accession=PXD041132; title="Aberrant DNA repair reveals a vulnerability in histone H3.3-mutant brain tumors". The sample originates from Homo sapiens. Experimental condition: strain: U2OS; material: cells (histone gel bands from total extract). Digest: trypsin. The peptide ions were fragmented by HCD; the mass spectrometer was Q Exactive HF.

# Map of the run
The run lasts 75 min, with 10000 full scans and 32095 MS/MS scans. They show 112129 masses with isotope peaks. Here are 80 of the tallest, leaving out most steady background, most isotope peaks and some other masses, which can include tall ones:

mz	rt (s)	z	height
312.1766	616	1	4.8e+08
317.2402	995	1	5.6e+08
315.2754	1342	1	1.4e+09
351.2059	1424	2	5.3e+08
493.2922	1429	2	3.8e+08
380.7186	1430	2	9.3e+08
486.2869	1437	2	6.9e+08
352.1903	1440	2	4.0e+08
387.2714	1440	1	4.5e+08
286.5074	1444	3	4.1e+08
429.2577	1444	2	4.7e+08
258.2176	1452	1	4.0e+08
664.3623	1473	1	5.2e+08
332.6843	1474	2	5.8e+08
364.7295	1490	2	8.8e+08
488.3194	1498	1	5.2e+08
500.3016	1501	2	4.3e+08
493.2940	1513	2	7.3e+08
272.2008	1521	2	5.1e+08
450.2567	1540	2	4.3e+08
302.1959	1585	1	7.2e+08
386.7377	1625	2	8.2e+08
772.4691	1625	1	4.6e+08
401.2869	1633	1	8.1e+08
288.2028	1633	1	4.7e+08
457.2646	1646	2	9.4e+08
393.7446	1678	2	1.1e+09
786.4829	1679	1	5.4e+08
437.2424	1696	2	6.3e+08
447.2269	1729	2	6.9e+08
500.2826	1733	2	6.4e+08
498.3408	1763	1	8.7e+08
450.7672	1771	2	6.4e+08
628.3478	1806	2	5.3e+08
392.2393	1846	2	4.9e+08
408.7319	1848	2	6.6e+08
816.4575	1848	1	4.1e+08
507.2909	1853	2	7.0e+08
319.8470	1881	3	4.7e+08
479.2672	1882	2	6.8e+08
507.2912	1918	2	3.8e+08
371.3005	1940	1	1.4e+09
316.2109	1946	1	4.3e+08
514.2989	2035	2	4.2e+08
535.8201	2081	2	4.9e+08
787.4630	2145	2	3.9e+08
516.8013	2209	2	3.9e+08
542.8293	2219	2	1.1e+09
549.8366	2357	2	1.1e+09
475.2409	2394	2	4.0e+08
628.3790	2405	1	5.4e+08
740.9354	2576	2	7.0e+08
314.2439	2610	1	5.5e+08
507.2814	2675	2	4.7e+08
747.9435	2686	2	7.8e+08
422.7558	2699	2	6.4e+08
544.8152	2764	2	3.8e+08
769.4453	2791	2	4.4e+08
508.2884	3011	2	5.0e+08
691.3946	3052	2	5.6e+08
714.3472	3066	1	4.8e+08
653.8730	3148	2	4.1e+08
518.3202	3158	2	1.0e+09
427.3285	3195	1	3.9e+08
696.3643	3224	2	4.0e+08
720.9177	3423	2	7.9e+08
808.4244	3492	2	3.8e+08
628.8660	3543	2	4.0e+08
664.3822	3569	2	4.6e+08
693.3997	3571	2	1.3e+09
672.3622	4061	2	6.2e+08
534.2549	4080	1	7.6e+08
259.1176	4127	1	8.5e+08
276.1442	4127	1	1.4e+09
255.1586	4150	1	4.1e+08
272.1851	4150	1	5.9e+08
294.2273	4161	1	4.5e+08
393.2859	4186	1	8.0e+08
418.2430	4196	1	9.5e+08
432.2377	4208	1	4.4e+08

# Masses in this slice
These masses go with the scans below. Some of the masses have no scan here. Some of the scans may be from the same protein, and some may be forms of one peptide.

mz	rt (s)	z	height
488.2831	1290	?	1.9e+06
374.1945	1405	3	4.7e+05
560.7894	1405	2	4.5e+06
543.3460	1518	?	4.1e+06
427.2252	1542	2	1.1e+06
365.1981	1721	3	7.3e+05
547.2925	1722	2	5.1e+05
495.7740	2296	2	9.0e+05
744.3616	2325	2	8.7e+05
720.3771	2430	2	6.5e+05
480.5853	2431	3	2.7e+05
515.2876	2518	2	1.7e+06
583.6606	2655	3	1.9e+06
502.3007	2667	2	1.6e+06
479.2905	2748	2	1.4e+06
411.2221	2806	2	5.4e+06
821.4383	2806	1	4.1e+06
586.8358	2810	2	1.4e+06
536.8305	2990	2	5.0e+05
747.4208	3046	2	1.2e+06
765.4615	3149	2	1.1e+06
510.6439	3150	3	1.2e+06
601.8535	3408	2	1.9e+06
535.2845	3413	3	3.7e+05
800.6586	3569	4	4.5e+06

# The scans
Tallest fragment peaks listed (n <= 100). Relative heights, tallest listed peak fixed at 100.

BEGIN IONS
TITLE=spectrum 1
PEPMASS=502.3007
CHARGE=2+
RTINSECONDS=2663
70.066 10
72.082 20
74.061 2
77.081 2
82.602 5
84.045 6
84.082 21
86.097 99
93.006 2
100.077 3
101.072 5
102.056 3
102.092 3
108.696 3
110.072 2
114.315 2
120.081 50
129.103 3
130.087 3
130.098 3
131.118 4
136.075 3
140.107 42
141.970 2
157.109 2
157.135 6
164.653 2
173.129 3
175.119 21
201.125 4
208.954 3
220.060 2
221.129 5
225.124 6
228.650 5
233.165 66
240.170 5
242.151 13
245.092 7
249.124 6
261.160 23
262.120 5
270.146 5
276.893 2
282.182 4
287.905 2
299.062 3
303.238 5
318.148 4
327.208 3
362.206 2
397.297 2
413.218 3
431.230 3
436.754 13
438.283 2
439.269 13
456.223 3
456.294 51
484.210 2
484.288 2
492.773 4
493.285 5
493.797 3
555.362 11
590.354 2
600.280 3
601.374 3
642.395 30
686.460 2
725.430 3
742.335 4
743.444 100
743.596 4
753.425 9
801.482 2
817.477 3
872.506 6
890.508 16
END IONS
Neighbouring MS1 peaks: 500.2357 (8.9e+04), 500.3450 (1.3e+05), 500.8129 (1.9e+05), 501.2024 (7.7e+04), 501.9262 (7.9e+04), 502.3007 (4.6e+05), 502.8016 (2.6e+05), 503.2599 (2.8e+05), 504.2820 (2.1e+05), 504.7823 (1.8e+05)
Assigned peaks: 175.119 is y1 | 456.294 is y3 | 555.362 is y4 | 642.395 is y5 | 743.444 is y6 | 890.508 is y7 | 261.160 is b2 | 362.206 is b3 | 157.109 is y1-18 | 438.283 is y3-18 | 439.269 is y3-17 | 725.430 is y6-18 | 872.506 is y7-18 | 436.754 is y7-18(2+) | 431.230 is b4-18 | 233.165 is a2 | 221.129 is int(FT-28) | 249.124 is int(FT) | 282.182 is int(PK(+56.03)) | 70.066 is P immonium | 72.082 is V immonium | 74.061 is T immonium | 86.097 is L/I immonium | 120.081 is F immonium
Hits: {"IFTSVPK(+56.03)R": "very likely, 90%"}
Source protein: BolA-like protein 3 (BOLA3, Q53S33)

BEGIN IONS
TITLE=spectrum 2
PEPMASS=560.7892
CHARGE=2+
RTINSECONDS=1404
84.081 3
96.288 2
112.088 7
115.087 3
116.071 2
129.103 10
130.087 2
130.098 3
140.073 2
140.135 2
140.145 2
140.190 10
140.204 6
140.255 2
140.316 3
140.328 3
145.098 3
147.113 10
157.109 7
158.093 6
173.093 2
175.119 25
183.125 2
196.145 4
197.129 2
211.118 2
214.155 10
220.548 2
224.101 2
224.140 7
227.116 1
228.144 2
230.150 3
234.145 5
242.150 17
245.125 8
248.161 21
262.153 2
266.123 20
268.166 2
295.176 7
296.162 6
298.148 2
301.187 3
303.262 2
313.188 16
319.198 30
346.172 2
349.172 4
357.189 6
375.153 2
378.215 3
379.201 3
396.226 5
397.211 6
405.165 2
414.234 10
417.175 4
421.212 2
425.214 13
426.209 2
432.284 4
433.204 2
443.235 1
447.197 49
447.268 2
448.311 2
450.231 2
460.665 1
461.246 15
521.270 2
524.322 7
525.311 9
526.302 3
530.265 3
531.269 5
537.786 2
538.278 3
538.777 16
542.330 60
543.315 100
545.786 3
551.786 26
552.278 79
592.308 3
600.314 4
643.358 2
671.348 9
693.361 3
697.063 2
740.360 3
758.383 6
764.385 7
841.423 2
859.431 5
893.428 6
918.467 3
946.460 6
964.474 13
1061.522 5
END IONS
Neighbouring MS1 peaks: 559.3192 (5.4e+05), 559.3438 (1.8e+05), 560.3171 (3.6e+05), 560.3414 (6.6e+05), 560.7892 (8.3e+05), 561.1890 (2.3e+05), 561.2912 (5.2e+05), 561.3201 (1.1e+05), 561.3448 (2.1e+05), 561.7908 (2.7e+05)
Assigned peaks: 175.119 is y1 | 262.153 is y2 | 450.231 is y4 | 521.270 is y5 | 592.308 is y6 | 693.361 is y7 | 764.385 is y8 | 893.428 is y9 | 964.474 is y10 | 228.144 is b2 | 357.189 is b3 | 600.314 is b6 | 671.348 is b7 | 758.383 is b8 | 859.431 is b9 | 946.460 is b10 | 157.109 is y1-18 | 158.093 is y1-17 | 245.125 is y2-17 | 346.172 is y3-17 | 433.204 is y4-17 | 211.118 is b2-17 | 740.360 is b8-18 | 841.423 is b9-18 | 421.212 is b9-18(2+) | 643.358 is a7 | 918.467 is a10 | 551.786 is prec-18(2+) | 552.278 is prec-17(2+) | 112.088 is R-17 immonium
Hits: {"RAEATAASTSR": "near certain, 99%"}
Source protein: Synaptosomal-associated protein 29 (SNAP29, O95721)

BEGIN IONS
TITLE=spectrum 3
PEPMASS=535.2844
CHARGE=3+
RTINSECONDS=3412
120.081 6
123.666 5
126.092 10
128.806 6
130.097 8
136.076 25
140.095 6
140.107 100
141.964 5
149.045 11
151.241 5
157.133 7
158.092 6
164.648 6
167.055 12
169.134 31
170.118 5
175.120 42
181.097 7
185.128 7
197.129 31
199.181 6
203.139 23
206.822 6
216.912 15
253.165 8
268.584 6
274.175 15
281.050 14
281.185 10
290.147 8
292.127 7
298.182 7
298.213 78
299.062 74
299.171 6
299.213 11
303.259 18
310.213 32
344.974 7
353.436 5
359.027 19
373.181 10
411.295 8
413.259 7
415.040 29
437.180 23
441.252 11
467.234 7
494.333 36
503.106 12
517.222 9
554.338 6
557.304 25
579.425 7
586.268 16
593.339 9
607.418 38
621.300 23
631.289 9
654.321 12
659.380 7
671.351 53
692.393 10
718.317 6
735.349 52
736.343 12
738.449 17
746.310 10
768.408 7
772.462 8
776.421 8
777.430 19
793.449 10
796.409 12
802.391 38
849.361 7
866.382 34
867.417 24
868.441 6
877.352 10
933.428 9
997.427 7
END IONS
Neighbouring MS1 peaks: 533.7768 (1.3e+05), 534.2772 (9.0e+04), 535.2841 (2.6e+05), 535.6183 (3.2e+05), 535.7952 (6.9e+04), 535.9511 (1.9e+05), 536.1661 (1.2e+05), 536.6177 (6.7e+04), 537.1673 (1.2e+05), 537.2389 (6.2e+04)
Assigned peaks: 175.120 is y1 | 290.147 is y2 | 437.180 is y3 | 621.300 is y4 | 735.349 is y5 | 866.382 is y6 | 997.427 is y7 | 298.213 is b2 | 494.333 is b4 | 607.418 is b5 | 738.449 is b6 | 158.092 is y1-17 | 373.181 is y3-64 | 557.304 is y4-64 | 671.351 is y5-64 | 718.317 is y5-17 | 802.391 is y6-64 | 849.361 is y6-17 | 933.428 is y7-64 | 281.185 is b2-17 | 579.425 is a5 | 310.213 is int(PVL) | 441.252 is int(PVLM)
Hits: {"IK(+56.03)PVLMMNK(+56.03)M(+15.99)DR": "likely, 70%"}
Source protein: Elongation factor 2 (EEF2, P13639), if the peptide is right

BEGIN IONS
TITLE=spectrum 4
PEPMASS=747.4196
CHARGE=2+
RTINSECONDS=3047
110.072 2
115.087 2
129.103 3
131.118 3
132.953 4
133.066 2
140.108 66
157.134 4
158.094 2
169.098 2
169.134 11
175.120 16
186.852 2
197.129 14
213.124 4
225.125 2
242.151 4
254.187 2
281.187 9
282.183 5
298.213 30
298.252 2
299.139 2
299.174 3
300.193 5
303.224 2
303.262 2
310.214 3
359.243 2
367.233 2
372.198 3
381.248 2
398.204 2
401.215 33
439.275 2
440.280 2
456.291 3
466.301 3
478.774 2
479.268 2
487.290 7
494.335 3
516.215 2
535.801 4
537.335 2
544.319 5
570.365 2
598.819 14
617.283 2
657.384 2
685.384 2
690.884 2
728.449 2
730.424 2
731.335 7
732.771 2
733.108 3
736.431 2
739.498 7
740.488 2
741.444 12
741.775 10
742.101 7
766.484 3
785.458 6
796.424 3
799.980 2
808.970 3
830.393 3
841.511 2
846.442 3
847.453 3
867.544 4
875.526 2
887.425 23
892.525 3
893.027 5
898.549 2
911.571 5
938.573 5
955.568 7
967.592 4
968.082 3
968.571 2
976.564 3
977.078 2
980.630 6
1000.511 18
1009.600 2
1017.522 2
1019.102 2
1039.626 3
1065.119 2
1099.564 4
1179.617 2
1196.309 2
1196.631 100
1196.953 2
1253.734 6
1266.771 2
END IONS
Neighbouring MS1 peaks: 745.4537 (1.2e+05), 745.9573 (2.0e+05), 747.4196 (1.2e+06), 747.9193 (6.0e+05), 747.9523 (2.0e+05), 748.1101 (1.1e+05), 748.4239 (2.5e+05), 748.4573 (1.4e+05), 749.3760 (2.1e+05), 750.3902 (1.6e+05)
Assigned peaks: 175.120 is y1 | 401.215 is y3 | 731.335 is y6 | 887.425 is y8 | 1000.511 is y9 | 1196.631 is y11 | 598.819 is y11(2+) | 690.884 is y12(2+) | 298.213 is b2 | 494.335 is b4 | 158.094 is y1-17 | 281.187 is b2-17 | 169.134 is int(PV-28) | 197.129 is int(PV) | 254.187 is int(K(+56.03)P-28) | 282.183 is int(K(+56.03)P) | 310.214 is int(PVI) | 367.233 is int(PVIG) | 381.248 is int(K(+56.03)PV) | 466.301 is int(PVIGV)
Hits: {"LK(+56.03)PVIGVNTDPER": "very likely, 90%"}
Source protein: NAD kinase 2, mitochondrial (NADK2, Q4G0N4)

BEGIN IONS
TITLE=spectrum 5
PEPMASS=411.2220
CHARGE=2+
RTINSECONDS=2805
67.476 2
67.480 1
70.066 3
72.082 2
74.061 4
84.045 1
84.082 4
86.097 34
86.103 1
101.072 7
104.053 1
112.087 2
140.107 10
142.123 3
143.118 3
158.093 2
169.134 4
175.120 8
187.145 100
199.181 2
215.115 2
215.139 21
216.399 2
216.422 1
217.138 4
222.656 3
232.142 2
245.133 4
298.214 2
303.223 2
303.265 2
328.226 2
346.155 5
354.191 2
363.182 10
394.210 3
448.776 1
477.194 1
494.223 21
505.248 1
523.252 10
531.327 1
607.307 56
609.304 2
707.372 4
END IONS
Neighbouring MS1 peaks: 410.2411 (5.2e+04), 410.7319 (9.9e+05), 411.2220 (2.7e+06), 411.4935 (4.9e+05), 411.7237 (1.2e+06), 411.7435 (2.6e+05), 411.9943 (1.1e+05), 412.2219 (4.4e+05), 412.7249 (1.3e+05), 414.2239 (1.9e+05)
Assigned peaks: 175.120 is y1 | 232.142 is y2 | 363.182 is y3 | 494.223 is y4 | 607.307 is y5 | 215.139 is b2 | 328.226 is b3 | 158.093 is y1-17 | 215.115 is y2-17 | 346.155 is y3-17 | 477.194 is y4-17 | 74.061 is a1 | 187.145 is a2 | 217.138 is int(LM-28) | 245.133 is int(LM) | 86.097 is L/I immonium | 104.053 is M immonium | 112.087 is R-17 immonium
Hits: {"TILMMGR": "near certain, 98%"}
Source protein: Elongation factor 2 (EEF2, P13639)

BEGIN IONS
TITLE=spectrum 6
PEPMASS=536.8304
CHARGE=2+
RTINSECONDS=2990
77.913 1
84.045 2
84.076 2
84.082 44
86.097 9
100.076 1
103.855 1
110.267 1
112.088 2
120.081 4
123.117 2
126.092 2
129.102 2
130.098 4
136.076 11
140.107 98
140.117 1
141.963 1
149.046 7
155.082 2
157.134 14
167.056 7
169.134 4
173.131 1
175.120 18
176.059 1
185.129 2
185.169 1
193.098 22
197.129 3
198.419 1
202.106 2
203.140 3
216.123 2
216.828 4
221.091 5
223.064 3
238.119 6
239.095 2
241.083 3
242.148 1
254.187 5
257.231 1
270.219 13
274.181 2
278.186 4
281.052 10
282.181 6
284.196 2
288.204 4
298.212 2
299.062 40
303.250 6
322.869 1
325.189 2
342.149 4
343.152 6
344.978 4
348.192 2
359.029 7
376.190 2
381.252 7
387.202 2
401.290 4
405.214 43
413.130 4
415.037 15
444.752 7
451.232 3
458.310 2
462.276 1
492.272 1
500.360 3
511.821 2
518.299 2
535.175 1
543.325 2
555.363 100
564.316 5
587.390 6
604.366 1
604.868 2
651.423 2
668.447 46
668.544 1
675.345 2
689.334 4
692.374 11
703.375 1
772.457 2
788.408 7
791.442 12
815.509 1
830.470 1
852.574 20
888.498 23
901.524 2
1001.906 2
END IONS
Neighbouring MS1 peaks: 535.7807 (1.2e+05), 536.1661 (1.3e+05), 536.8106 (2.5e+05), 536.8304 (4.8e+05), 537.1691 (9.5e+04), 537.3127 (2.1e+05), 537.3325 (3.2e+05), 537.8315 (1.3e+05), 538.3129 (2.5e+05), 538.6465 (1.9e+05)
Assigned peaks: 175.120 is y1 | 458.310 is y3 | 555.363 is y4 | 278.186 is y4(2+) | 668.447 is y5 | 852.574 is y6 | 221.091 is b2 | 405.214 is b3 | 518.299 is b4 | 651.423 is y5-17 | 387.202 is b3-18 | 193.098 is a2 | 381.252 is int(PK(+56.03)V) | 86.097 is L/I immonium | 112.088 is R-17 immonium | 136.076 is Y immonium
Hits: {"GYK(+56.03)LPK(+56.03)VR": "very likely, 90%"}
Source protein: Proteasome subunit beta type-7 (PSMB7, Q99436)

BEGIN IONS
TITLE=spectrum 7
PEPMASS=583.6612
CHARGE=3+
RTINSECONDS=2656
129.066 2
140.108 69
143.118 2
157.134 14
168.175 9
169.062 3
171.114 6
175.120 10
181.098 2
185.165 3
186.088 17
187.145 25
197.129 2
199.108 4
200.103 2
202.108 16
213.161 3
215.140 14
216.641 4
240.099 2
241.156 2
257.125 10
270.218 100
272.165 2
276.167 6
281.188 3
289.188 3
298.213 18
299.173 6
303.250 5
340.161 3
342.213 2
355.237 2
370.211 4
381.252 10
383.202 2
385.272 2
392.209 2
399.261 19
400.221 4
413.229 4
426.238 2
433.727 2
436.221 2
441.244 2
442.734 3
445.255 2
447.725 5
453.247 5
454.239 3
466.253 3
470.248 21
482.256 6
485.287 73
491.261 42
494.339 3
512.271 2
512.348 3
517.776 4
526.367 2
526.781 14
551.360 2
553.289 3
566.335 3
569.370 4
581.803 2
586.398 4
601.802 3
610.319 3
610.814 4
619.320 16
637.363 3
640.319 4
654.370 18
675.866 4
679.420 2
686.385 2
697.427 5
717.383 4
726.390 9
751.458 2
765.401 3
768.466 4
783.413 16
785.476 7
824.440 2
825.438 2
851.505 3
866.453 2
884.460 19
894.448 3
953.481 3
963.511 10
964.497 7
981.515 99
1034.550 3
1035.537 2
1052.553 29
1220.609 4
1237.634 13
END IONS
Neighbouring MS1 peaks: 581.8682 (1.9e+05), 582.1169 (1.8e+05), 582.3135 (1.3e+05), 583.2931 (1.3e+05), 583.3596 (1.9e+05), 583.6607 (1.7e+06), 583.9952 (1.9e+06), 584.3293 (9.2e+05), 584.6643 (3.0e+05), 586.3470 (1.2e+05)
Assigned peaks: 175.120 is y1 | 276.167 is y2 | 413.229 is y3 | 470.248 is y4 | 654.370 is y5 | 783.413 is y6 | 392.209 is y6(2+) | 884.460 is y7 | 442.734 is y7(2+) | 981.515 is y8 | 491.261 is y8(2+) | 1052.553 is y9 | 526.781 is y9(2+) | 1237.634 is y11 | 619.320 is y11(2+) | 675.866 is y12(2+) | 726.390 is y13(2+) | 298.213 is b2 | 399.261 is b3 | 512.348 is b4 | 569.370 is b5 | 697.427 is b6 | 768.466 is b7 | 765.401 is y6-18 | 383.202 is y6-18(2+) | 866.453 is y7-18 | 433.727 is y7-18(2+) | 963.511 is y8-18 | 964.497 is y8-17 | 482.256 is y8-18(2+) | 1034.550 is y9-18 | 517.776 is y9-18(2+) | 581.803 is y10-18(2+) | 1220.609 is y11-17 | 610.319 is y11-18(2+) | 717.383 is y13-18(2+) | 281.188 is b2-17 | 381.252 is b3-18 | 494.339 is b4-18 | 551.360 is b5-18 | 679.420 is b6-18 | 157.134 is a1 | 270.218 is a2 | 143.118 is int(IG-28) | 171.114 is int(IG) | 181.098 is int(PT-18) | 186.088 is int(GQ) | 187.145 is int(IT-28) | 197.129 is int(IT-18) | 199.108 is int(PT) | 200.103 is int(QA) | 215.140 is int(IT) | 257.125 is int(GQA) | 299.173 is int(IGQ) | 370.211 is int(IGQA) | 400.221 is int(TIGQ) | 512.271 is int(PTEK(+56.03))
Hits: {"K(+56.03)ITIGQAPTEK(+56.03)GHTR": "likely, 80%", "(+56.03)-KITIGQAPTEK(+56.03)GHTR": "long shot, 10%"}
Source protein: C-1-tetrahydrofolate synthase, cytoplasmic (MTHFD1, P11586)

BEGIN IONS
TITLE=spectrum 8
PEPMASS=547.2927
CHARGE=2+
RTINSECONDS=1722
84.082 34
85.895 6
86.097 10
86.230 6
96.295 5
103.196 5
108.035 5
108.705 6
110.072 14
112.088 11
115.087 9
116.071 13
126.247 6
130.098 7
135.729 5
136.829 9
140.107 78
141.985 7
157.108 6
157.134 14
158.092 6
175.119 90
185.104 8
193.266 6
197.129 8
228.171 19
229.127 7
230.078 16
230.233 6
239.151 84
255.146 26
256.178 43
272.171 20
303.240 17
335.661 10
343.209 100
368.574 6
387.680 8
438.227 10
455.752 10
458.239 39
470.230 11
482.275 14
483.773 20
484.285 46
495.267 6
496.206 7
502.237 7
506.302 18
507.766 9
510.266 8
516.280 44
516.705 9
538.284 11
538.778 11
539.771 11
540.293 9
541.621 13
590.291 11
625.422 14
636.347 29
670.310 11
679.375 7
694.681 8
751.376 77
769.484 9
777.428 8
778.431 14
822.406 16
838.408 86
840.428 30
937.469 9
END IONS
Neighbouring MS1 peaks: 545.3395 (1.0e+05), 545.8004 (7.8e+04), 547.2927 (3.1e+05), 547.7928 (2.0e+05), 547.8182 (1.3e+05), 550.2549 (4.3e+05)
Assigned peaks: 175.119 is y1 | 272.171 is y2 | 343.209 is y3 | 458.239 is y4 | 670.310 is y6 | 335.661 is y6(2+) | 838.408 is y8 | 256.178 is b2 | 636.347 is b6 | 751.376 is b7 | 822.406 is b8 | 157.108 is y1-18 | 158.092 is y1-17 | 255.146 is y2-17 | 239.151 is b2-17 | 538.284 is prec-18(2+) | 538.778 is prec-17(2+) | 496.206 is int(PAPDD) | 112.088 is R-17 immonium
Hits: {"VRPAPDDAPR": "near certain, 99%"}
Source protein: Testis-specific Y-encoded-like protein 5 (TSPYL5, Q86VY4)

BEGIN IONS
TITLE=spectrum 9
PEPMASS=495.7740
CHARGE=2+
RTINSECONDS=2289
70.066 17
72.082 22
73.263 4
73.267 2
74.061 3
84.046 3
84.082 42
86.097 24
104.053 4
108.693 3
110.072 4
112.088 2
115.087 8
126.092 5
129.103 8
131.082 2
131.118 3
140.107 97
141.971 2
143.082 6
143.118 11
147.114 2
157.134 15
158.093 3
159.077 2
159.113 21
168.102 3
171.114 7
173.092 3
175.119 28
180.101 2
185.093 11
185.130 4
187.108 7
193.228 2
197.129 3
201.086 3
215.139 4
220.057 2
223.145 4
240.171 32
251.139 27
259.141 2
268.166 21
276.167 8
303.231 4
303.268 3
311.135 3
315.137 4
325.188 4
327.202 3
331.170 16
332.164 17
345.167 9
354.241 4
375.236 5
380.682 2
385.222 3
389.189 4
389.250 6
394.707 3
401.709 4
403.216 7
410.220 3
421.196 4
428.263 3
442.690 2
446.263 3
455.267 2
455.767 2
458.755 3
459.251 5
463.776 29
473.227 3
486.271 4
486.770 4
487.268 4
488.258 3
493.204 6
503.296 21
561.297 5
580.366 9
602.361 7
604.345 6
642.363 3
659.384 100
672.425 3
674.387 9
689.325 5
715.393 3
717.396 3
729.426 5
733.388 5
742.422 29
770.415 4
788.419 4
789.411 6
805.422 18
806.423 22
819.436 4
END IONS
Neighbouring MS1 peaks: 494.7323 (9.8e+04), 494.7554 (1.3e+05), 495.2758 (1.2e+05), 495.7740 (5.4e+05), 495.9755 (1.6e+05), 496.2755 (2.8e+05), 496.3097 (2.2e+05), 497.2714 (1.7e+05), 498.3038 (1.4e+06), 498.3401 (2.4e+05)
Assigned peaks: 175.119 is y1 | 276.167 is y2 | 389.250 is y3 | 503.296 is y4 | 602.361 is y5 | 389.189 is b3 | 488.258 is b4 | 715.393 is b6 | 158.093 is y1-17 | 259.141 is y2-17 | 486.271 is y4-17 | 325.188 is b3-64 | 463.776 is prec-64(2+) | 486.770 is prec-18(2+) | 487.268 is prec-17(2+) | 72.082 is V immonium | 74.061 is T immonium | 84.082 is K-17 immonium | 86.097 is L/I immonium | 104.053 is M immonium | 112.088 is R-17 immonium
Hits: {"(+42.01)-M(+15.99)AKVNITR": "near certain, 98%"}
Source protein: WD and tetratricopeptide repeats protein 1 (WDTC1, Q8N5D0)

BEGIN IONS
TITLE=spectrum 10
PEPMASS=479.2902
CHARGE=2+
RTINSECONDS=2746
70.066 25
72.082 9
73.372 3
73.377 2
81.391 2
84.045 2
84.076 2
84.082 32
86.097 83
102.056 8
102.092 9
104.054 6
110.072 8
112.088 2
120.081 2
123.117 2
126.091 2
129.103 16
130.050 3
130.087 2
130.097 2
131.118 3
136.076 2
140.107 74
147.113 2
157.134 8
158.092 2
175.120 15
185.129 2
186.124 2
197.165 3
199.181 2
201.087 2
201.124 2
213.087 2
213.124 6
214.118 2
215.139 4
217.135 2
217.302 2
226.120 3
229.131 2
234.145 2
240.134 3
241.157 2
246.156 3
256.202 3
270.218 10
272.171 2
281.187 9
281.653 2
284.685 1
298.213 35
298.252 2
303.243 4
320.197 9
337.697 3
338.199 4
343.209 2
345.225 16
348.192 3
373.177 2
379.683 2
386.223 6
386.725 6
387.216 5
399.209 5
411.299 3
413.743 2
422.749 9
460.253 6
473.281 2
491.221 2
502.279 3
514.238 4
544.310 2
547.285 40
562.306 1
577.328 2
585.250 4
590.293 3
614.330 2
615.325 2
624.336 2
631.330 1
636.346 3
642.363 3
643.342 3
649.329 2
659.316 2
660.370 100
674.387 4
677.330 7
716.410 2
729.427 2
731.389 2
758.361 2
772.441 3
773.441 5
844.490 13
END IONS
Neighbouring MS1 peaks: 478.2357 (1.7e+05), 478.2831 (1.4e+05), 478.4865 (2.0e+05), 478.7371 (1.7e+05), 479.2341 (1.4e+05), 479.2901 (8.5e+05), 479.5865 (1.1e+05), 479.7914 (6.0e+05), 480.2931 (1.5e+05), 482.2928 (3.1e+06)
Assigned peaks: 175.120 is y1 | 246.156 is y2 | 345.225 is y3 | 460.253 is y4 | 547.285 is y5 | 660.370 is y6 | 844.490 is y7 | 422.749 is y7(2+) | 298.213 is b2 | 411.299 is b3 | 158.092 is y1-17 | 229.131 is y2-17 | 642.363 is y6-18 | 643.342 is y6-17 | 413.743 is y7-18(2+) | 281.187 is b2-17 | 241.157 is b4-17(2+) | 270.218 is a2 | 201.124 is int(LS) | 72.082 is V immonium | 86.097 is L/I immonium | 112.088 is R-17 immonium
Hits: {"LK(+56.03)LSDVAR": "very likely, 90%"}
Source protein: Mediator of RNA polymerase II transcription subunit 11 (MED11, Q9P086)

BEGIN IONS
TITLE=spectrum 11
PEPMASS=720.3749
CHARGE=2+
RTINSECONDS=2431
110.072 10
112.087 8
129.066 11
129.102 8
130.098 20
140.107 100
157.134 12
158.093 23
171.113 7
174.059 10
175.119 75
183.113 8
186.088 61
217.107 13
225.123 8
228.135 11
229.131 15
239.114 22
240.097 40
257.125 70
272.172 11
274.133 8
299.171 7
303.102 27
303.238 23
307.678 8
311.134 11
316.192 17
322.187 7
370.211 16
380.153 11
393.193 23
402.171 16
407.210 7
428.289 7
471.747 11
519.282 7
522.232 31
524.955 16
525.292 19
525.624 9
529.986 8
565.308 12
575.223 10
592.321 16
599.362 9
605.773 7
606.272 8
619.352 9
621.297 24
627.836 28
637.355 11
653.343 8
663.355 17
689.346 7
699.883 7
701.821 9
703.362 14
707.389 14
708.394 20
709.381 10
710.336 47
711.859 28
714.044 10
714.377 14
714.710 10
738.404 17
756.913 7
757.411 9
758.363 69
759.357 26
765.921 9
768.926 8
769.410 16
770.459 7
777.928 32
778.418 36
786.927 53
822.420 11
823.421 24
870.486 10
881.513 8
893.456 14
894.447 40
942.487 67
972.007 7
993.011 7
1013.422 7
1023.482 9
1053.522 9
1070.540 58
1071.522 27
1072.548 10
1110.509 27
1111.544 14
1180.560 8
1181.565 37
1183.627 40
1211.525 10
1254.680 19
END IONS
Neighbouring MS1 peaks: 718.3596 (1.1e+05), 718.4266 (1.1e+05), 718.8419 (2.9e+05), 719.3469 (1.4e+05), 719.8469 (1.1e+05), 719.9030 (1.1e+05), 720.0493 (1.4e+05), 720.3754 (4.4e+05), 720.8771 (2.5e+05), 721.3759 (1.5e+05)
Assigned peaks: 175.119 is y1 | 393.193 is y3 | 522.232 is y4 | 621.297 is y5 | 758.363 is y6 | 942.487 is y7 | 471.747 is y7(2+) | 1070.540 is y8 | 1183.627 is y9 | 592.321 is y9(2+) | 1254.680 is y10 | 627.836 is y10(2+) | 663.355 is y11(2+) | 186.088 is b2 | 257.125 is b3 | 370.211 is b4 | 1053.522 is y8-17 | 239.114 is b3-18 | 240.097 is b3-17 | 158.093 is a2 | 229.131 is a3 | 711.859 is prec-17(2+) | 110.072 is H immonium | 112.087 is R-17 immonium
Hits: {"NAALQK(+56.03)HVESMR": "very likely, 90%"}
Source protein: High mobility group protein 20A (HMG20A, Q9NP66)

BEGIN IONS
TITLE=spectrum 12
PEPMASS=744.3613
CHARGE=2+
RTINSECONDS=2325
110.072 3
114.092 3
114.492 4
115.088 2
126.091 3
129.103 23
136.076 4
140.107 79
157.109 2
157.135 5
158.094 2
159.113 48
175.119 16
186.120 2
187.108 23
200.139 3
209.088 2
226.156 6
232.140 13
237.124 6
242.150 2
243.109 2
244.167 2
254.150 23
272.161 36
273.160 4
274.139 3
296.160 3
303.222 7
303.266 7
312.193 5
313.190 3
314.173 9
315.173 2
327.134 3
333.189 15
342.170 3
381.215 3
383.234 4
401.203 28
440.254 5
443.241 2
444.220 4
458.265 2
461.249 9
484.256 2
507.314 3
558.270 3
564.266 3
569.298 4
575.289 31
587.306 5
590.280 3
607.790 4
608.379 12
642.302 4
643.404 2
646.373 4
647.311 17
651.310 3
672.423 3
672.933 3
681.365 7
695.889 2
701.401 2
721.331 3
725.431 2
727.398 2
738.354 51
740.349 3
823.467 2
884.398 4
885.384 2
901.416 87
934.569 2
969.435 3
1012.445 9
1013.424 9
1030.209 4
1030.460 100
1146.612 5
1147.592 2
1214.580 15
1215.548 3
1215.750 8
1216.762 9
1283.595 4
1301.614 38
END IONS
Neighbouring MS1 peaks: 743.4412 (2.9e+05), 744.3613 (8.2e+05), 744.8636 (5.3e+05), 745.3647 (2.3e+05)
Assigned peaks: 175.119 is y1 | 232.140 is y2 | 333.189 is y3 | 461.249 is y4 | 575.289 is y5 | 738.354 is y6 | 901.416 is y7 | 1030.460 is y8 | 1214.580 is y9 | 607.790 is y9(2+) | 1301.614 is y10 | 651.310 is y10(2+) | 187.108 is b2 | 274.139 is b3 | 458.265 is b4 | 587.306 is b5 | 157.109 is y1-18 | 158.094 is y1-17 | 443.241 is y4-18 | 444.220 is y4-17 | 721.331 is y6-17 | 884.398 is y7-17 | 1012.445 is y8-18 | 1283.595 is y10-18 | 642.302 is y10-18(2+) | 440.254 is b4-18 | 569.298 is b5-18 | 159.113 is a2 | 243.109 is int(NQ) | 244.167 is int(SK(+56.03)-28) | 254.150 is int(SK(+56.03)-18) | 272.161 is int(SK(+56.03)) | 296.160 is int(K(+56.03)E-18) | 314.173 is int(K(+56.03)E) | 327.134 is int(YY) | 401.203 is int(SK(+56.03)E) | 564.266 is int(SK(+56.03)EY) | 136.076 is Y immonium
Hits: {"SVSK(+56.03)EYYNQTGR": "very likely, 90%"}
Source protein: Actin-related protein 10 (ACTR10, Q9NZ32)

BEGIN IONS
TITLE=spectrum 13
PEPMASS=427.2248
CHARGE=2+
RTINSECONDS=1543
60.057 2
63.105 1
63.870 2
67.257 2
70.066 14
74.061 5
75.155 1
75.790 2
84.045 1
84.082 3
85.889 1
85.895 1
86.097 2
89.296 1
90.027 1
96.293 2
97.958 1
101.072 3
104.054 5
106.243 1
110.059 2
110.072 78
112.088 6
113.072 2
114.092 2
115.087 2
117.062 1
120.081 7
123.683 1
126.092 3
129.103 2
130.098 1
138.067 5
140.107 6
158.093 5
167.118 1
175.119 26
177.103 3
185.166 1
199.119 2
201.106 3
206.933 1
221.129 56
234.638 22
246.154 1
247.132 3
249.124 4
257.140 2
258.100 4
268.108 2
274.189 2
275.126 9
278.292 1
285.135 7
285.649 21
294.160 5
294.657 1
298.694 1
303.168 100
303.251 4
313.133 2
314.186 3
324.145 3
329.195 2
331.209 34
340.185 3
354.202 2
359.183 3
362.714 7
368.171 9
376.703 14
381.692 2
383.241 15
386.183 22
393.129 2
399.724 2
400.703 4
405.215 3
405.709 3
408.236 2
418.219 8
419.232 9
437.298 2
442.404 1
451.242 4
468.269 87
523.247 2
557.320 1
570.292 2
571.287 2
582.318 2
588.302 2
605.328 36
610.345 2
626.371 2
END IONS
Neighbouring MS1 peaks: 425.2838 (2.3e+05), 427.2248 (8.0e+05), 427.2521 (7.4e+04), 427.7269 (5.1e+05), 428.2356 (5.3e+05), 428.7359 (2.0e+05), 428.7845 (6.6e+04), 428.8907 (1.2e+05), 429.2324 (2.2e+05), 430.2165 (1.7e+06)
Assigned peaks: 175.119 is y1 | 274.189 is y2 | 331.209 is y3 | 468.269 is y4 | 234.638 is y4(2+) | 605.328 is y5 | 303.168 is y5(2+) | 376.703 is y6(2+) | 249.124 is b2 | 386.183 is b3 | 523.247 is b4 | 158.093 is y1-17 | 314.186 is y3-17 | 451.242 is y4-17 | 588.302 is y5-17 | 294.657 is y5-17(2+) | 368.171 is b3-18 | 74.061 is a1 | 221.129 is a2 | 418.219 is prec-18(2+) | 247.132 is int(HH-28) | 257.140 is int(FH-28) | 275.126 is int(HH) | 285.135 is int(FH) | 110.072 is H immonium | 112.088 is R-17 immonium | 120.081 is F immonium
Hits: {"TFHHGVR": "near certain, 99%"}
Source protein: Nucleoporin Nup37 (NUP37, Q8NFH4)

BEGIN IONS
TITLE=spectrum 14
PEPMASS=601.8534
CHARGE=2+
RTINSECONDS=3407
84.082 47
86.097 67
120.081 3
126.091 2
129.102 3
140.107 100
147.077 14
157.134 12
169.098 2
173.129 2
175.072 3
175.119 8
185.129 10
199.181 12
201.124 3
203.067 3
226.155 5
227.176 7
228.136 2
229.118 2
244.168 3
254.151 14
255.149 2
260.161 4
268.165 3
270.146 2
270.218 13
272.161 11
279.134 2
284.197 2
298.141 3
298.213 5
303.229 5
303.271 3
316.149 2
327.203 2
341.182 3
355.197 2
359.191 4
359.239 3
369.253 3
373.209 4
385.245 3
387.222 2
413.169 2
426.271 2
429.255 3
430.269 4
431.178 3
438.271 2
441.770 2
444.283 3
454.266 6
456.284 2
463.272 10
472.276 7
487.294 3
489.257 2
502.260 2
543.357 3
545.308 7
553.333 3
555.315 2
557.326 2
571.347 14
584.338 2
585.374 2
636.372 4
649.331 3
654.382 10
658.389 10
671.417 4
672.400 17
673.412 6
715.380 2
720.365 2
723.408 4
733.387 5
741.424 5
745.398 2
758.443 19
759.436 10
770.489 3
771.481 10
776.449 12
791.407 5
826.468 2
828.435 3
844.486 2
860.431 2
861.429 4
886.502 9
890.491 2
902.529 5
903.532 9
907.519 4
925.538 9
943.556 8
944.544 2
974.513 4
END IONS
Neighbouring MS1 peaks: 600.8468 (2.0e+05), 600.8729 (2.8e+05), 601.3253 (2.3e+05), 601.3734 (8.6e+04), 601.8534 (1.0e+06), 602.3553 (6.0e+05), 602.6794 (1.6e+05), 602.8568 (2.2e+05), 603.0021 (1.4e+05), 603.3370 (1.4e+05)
Assigned peaks: 147.077 is y2 | 260.161 is y3 | 444.283 is y4 | 185.129 is b1 | 272.161 is b2 | 359.191 is b3 | 472.276 is b4 | 571.347 is b5 | 672.400 is b6 | 759.436 is b7 | 943.556 is b8 | 426.271 is y4-18 | 254.151 is b2-18 | 341.182 is b3-18 | 454.266 is b4-18 | 553.333 is b5-18 | 654.382 is b6-18 | 741.424 is b7-18 | 925.538 is b8-18 | 463.272 is b8-18(2+) | 157.134 is a1 | 244.168 is a2 | 355.197 is int(TSK(+56.03)-18) | 369.253 is int(K(+56.03)LA) | 373.209 is int(TSK(+56.03)) | 385.245 is int(SK(+56.03)L) | 387.222 is int(SSLV) | 456.284 is int(SK(+56.03)LA) | 84.082 is K-17 immonium | 86.097 is L/I immonium
Hits: {"(+56.03)-KSSLVTSK(+56.03)LAG": "likely, 70%", "K(+56.03)SSLVTSK(+56.03)LAG": "long shot, 15%"}
Source protein: Alpha-endosulfine (ENSA, O43768)

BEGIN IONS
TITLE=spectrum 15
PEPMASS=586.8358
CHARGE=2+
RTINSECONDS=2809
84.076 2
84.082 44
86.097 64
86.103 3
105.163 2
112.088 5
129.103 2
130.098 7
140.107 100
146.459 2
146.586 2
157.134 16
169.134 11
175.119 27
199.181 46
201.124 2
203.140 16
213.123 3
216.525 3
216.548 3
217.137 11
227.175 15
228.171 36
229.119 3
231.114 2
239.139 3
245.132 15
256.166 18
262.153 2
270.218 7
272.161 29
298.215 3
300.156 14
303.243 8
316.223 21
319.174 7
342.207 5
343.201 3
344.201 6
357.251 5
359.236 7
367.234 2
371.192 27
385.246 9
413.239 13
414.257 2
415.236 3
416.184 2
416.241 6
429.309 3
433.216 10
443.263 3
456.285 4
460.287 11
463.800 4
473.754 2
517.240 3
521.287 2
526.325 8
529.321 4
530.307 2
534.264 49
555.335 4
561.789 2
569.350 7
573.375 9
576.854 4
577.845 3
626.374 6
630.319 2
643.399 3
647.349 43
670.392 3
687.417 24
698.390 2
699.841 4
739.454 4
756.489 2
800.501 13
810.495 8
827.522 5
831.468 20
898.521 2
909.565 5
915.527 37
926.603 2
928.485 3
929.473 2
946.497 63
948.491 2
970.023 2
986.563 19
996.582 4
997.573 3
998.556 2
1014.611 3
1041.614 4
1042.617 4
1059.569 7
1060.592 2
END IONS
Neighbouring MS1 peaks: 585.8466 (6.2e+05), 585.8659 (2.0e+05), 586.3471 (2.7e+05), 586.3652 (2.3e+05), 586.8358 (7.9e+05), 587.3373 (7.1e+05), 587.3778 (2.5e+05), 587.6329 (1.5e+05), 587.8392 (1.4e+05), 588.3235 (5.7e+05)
Assigned peaks: 175.119 is y1 | 262.153 is y2 | 319.174 is y3 | 433.216 is y4 | 534.264 is y5 | 647.349 is y6 | 831.468 is y7 | 416.241 is y7(2+) | 946.497 is y8 | 473.754 is y8(2+) | 1059.569 is y9 | 227.175 is b2 | 342.207 is b3 | 526.325 is b4 | 998.556 is b9 | 416.184 is y4-17 | 517.240 is y5-17 | 630.319 is y6-17 | 928.485 is y8-18 | 929.473 is y8-17 | 521.287 is y9-18(2+) | 199.181 is a2 | 413.239 is int(LDK(+56.03)) | 86.097 is L/I immonium | 112.088 is R-17 immonium
Hits: {"LLDK(+56.03)ITNGSR": "very likely, 90%"}
Source protein: RNA 3'-terminal phosphate cyclase-like protein (RCL1, Q9Y2P8)

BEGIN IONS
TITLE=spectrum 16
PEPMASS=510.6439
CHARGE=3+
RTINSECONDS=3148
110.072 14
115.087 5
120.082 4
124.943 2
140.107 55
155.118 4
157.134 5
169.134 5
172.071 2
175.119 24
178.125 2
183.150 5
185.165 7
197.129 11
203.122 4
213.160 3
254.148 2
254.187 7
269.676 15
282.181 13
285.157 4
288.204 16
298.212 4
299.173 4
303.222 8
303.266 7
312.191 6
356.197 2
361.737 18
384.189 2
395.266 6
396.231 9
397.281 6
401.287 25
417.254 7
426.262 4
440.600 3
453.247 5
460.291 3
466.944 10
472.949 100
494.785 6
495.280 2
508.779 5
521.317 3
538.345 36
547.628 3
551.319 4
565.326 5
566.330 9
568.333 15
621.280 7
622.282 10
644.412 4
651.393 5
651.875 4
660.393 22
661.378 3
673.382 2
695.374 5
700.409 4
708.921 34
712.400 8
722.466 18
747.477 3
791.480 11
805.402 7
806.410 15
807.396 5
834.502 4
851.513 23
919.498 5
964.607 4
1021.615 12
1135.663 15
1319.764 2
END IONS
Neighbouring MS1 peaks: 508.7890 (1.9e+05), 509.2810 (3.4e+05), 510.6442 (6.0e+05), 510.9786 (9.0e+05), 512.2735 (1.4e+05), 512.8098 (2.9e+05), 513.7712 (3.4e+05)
Assigned peaks: 175.119 is y1 | 288.204 is y2 | 401.287 is y3 | 538.345 is y4 | 269.676 is y4(2+) | 722.466 is y5 | 361.737 is y5(2+) | 851.513 is y6 | 426.262 is y6(2+) | 1021.615 is y8 | 1135.663 is y9 | 568.333 is y9(2+) | 1319.764 is y10 | 660.393 is y10(2+) | 440.600 is y10(3+) | 708.921 is y11(2+) | 472.949 is y11(3+) | 395.266 is b3 | 566.330 is b5 | 565.326 is b9(2+) | 521.317 is y4-17 | 417.254 is y6-18(2+) | 651.393 is y10-18(2+) | 651.875 is y10-17(2+) | 700.409 is y11-17(2+) | 183.150 is a2 | 172.071 is int(NG) | 254.187 is int(PK(+56.03)-28) | 282.181 is int(PK(+56.03)) | 285.157 is int(NGI) | 299.173 is int(K(+56.03)N) | 453.247 is int(PK(+56.03)NG) | 695.374 is int(PK(+56.03)NGIE) | 110.072 is H immonium
Hits: {"IPK(+56.03)NGIEK(+56.03)HLLR": "very likely, 90%"}
Source protein: Asparagine synthetase [glutamine-hydrolyzing] (ASNS, P08243)

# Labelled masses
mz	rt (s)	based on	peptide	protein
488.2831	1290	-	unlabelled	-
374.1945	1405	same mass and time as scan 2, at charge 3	RAEATAASTSR	SNAP29
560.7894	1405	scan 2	RAEATAASTSR	SNAP29
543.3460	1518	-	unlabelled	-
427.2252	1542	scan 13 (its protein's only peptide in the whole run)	TFHHGVR	NUP37 (rests on one peptide)
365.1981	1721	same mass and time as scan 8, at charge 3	VRPAPDDAPR	TSPYL5
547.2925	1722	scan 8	VRPAPDDAPR	TSPYL5
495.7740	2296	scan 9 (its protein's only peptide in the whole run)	(+42.01)-M(+15.99)AKVNITR	WDTC1 (rests on one peptide)
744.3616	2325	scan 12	SVSK(+56.03)EYYNQTGR	ACTR10
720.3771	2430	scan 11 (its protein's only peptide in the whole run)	NAALQK(+56.03)HVESMR	HMG20A (rests on one peptide)
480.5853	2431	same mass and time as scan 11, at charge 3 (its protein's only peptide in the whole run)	NAALQK(+56.03)HVESMR	HMG20A (rests on one peptide)
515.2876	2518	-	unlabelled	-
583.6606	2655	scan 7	K(+56.03)ITIGQAPTEK(+56.03)GHTR (site uncertain)	MTHFD1
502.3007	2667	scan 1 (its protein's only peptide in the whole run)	IFTSVPK(+56.03)R	BOLA3 (rests on one peptide)
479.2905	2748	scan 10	LK(+56.03)LSDVAR	MED11
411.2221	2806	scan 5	TILMMGR	EEF2
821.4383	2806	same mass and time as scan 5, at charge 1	TILMMGR	EEF2
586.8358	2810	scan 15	LLDK(+56.03)ITNGSR	RCL1
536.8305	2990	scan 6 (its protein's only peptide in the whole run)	GYK(+56.03)LPK(+56.03)VR	PSMB7 (rests on one peptide)
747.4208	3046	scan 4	LK(+56.03)PVIGVNTDPER	NADK2
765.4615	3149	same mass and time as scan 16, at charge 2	IPK(+56.03)NGIEK(+56.03)HLLR	ASNS
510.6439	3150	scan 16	IPK(+56.03)NGIEK(+56.03)HLLR	ASNS
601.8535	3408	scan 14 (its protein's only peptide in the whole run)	(+56.03)-KSSLVTSK(+56.03)LAG (site uncertain)	ENSA (rests on one peptide)
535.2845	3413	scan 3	IK(+56.03)PVLMMNK(+56.03)M(+15.99)DR (uncertain)	EEF2, if the peptide is right
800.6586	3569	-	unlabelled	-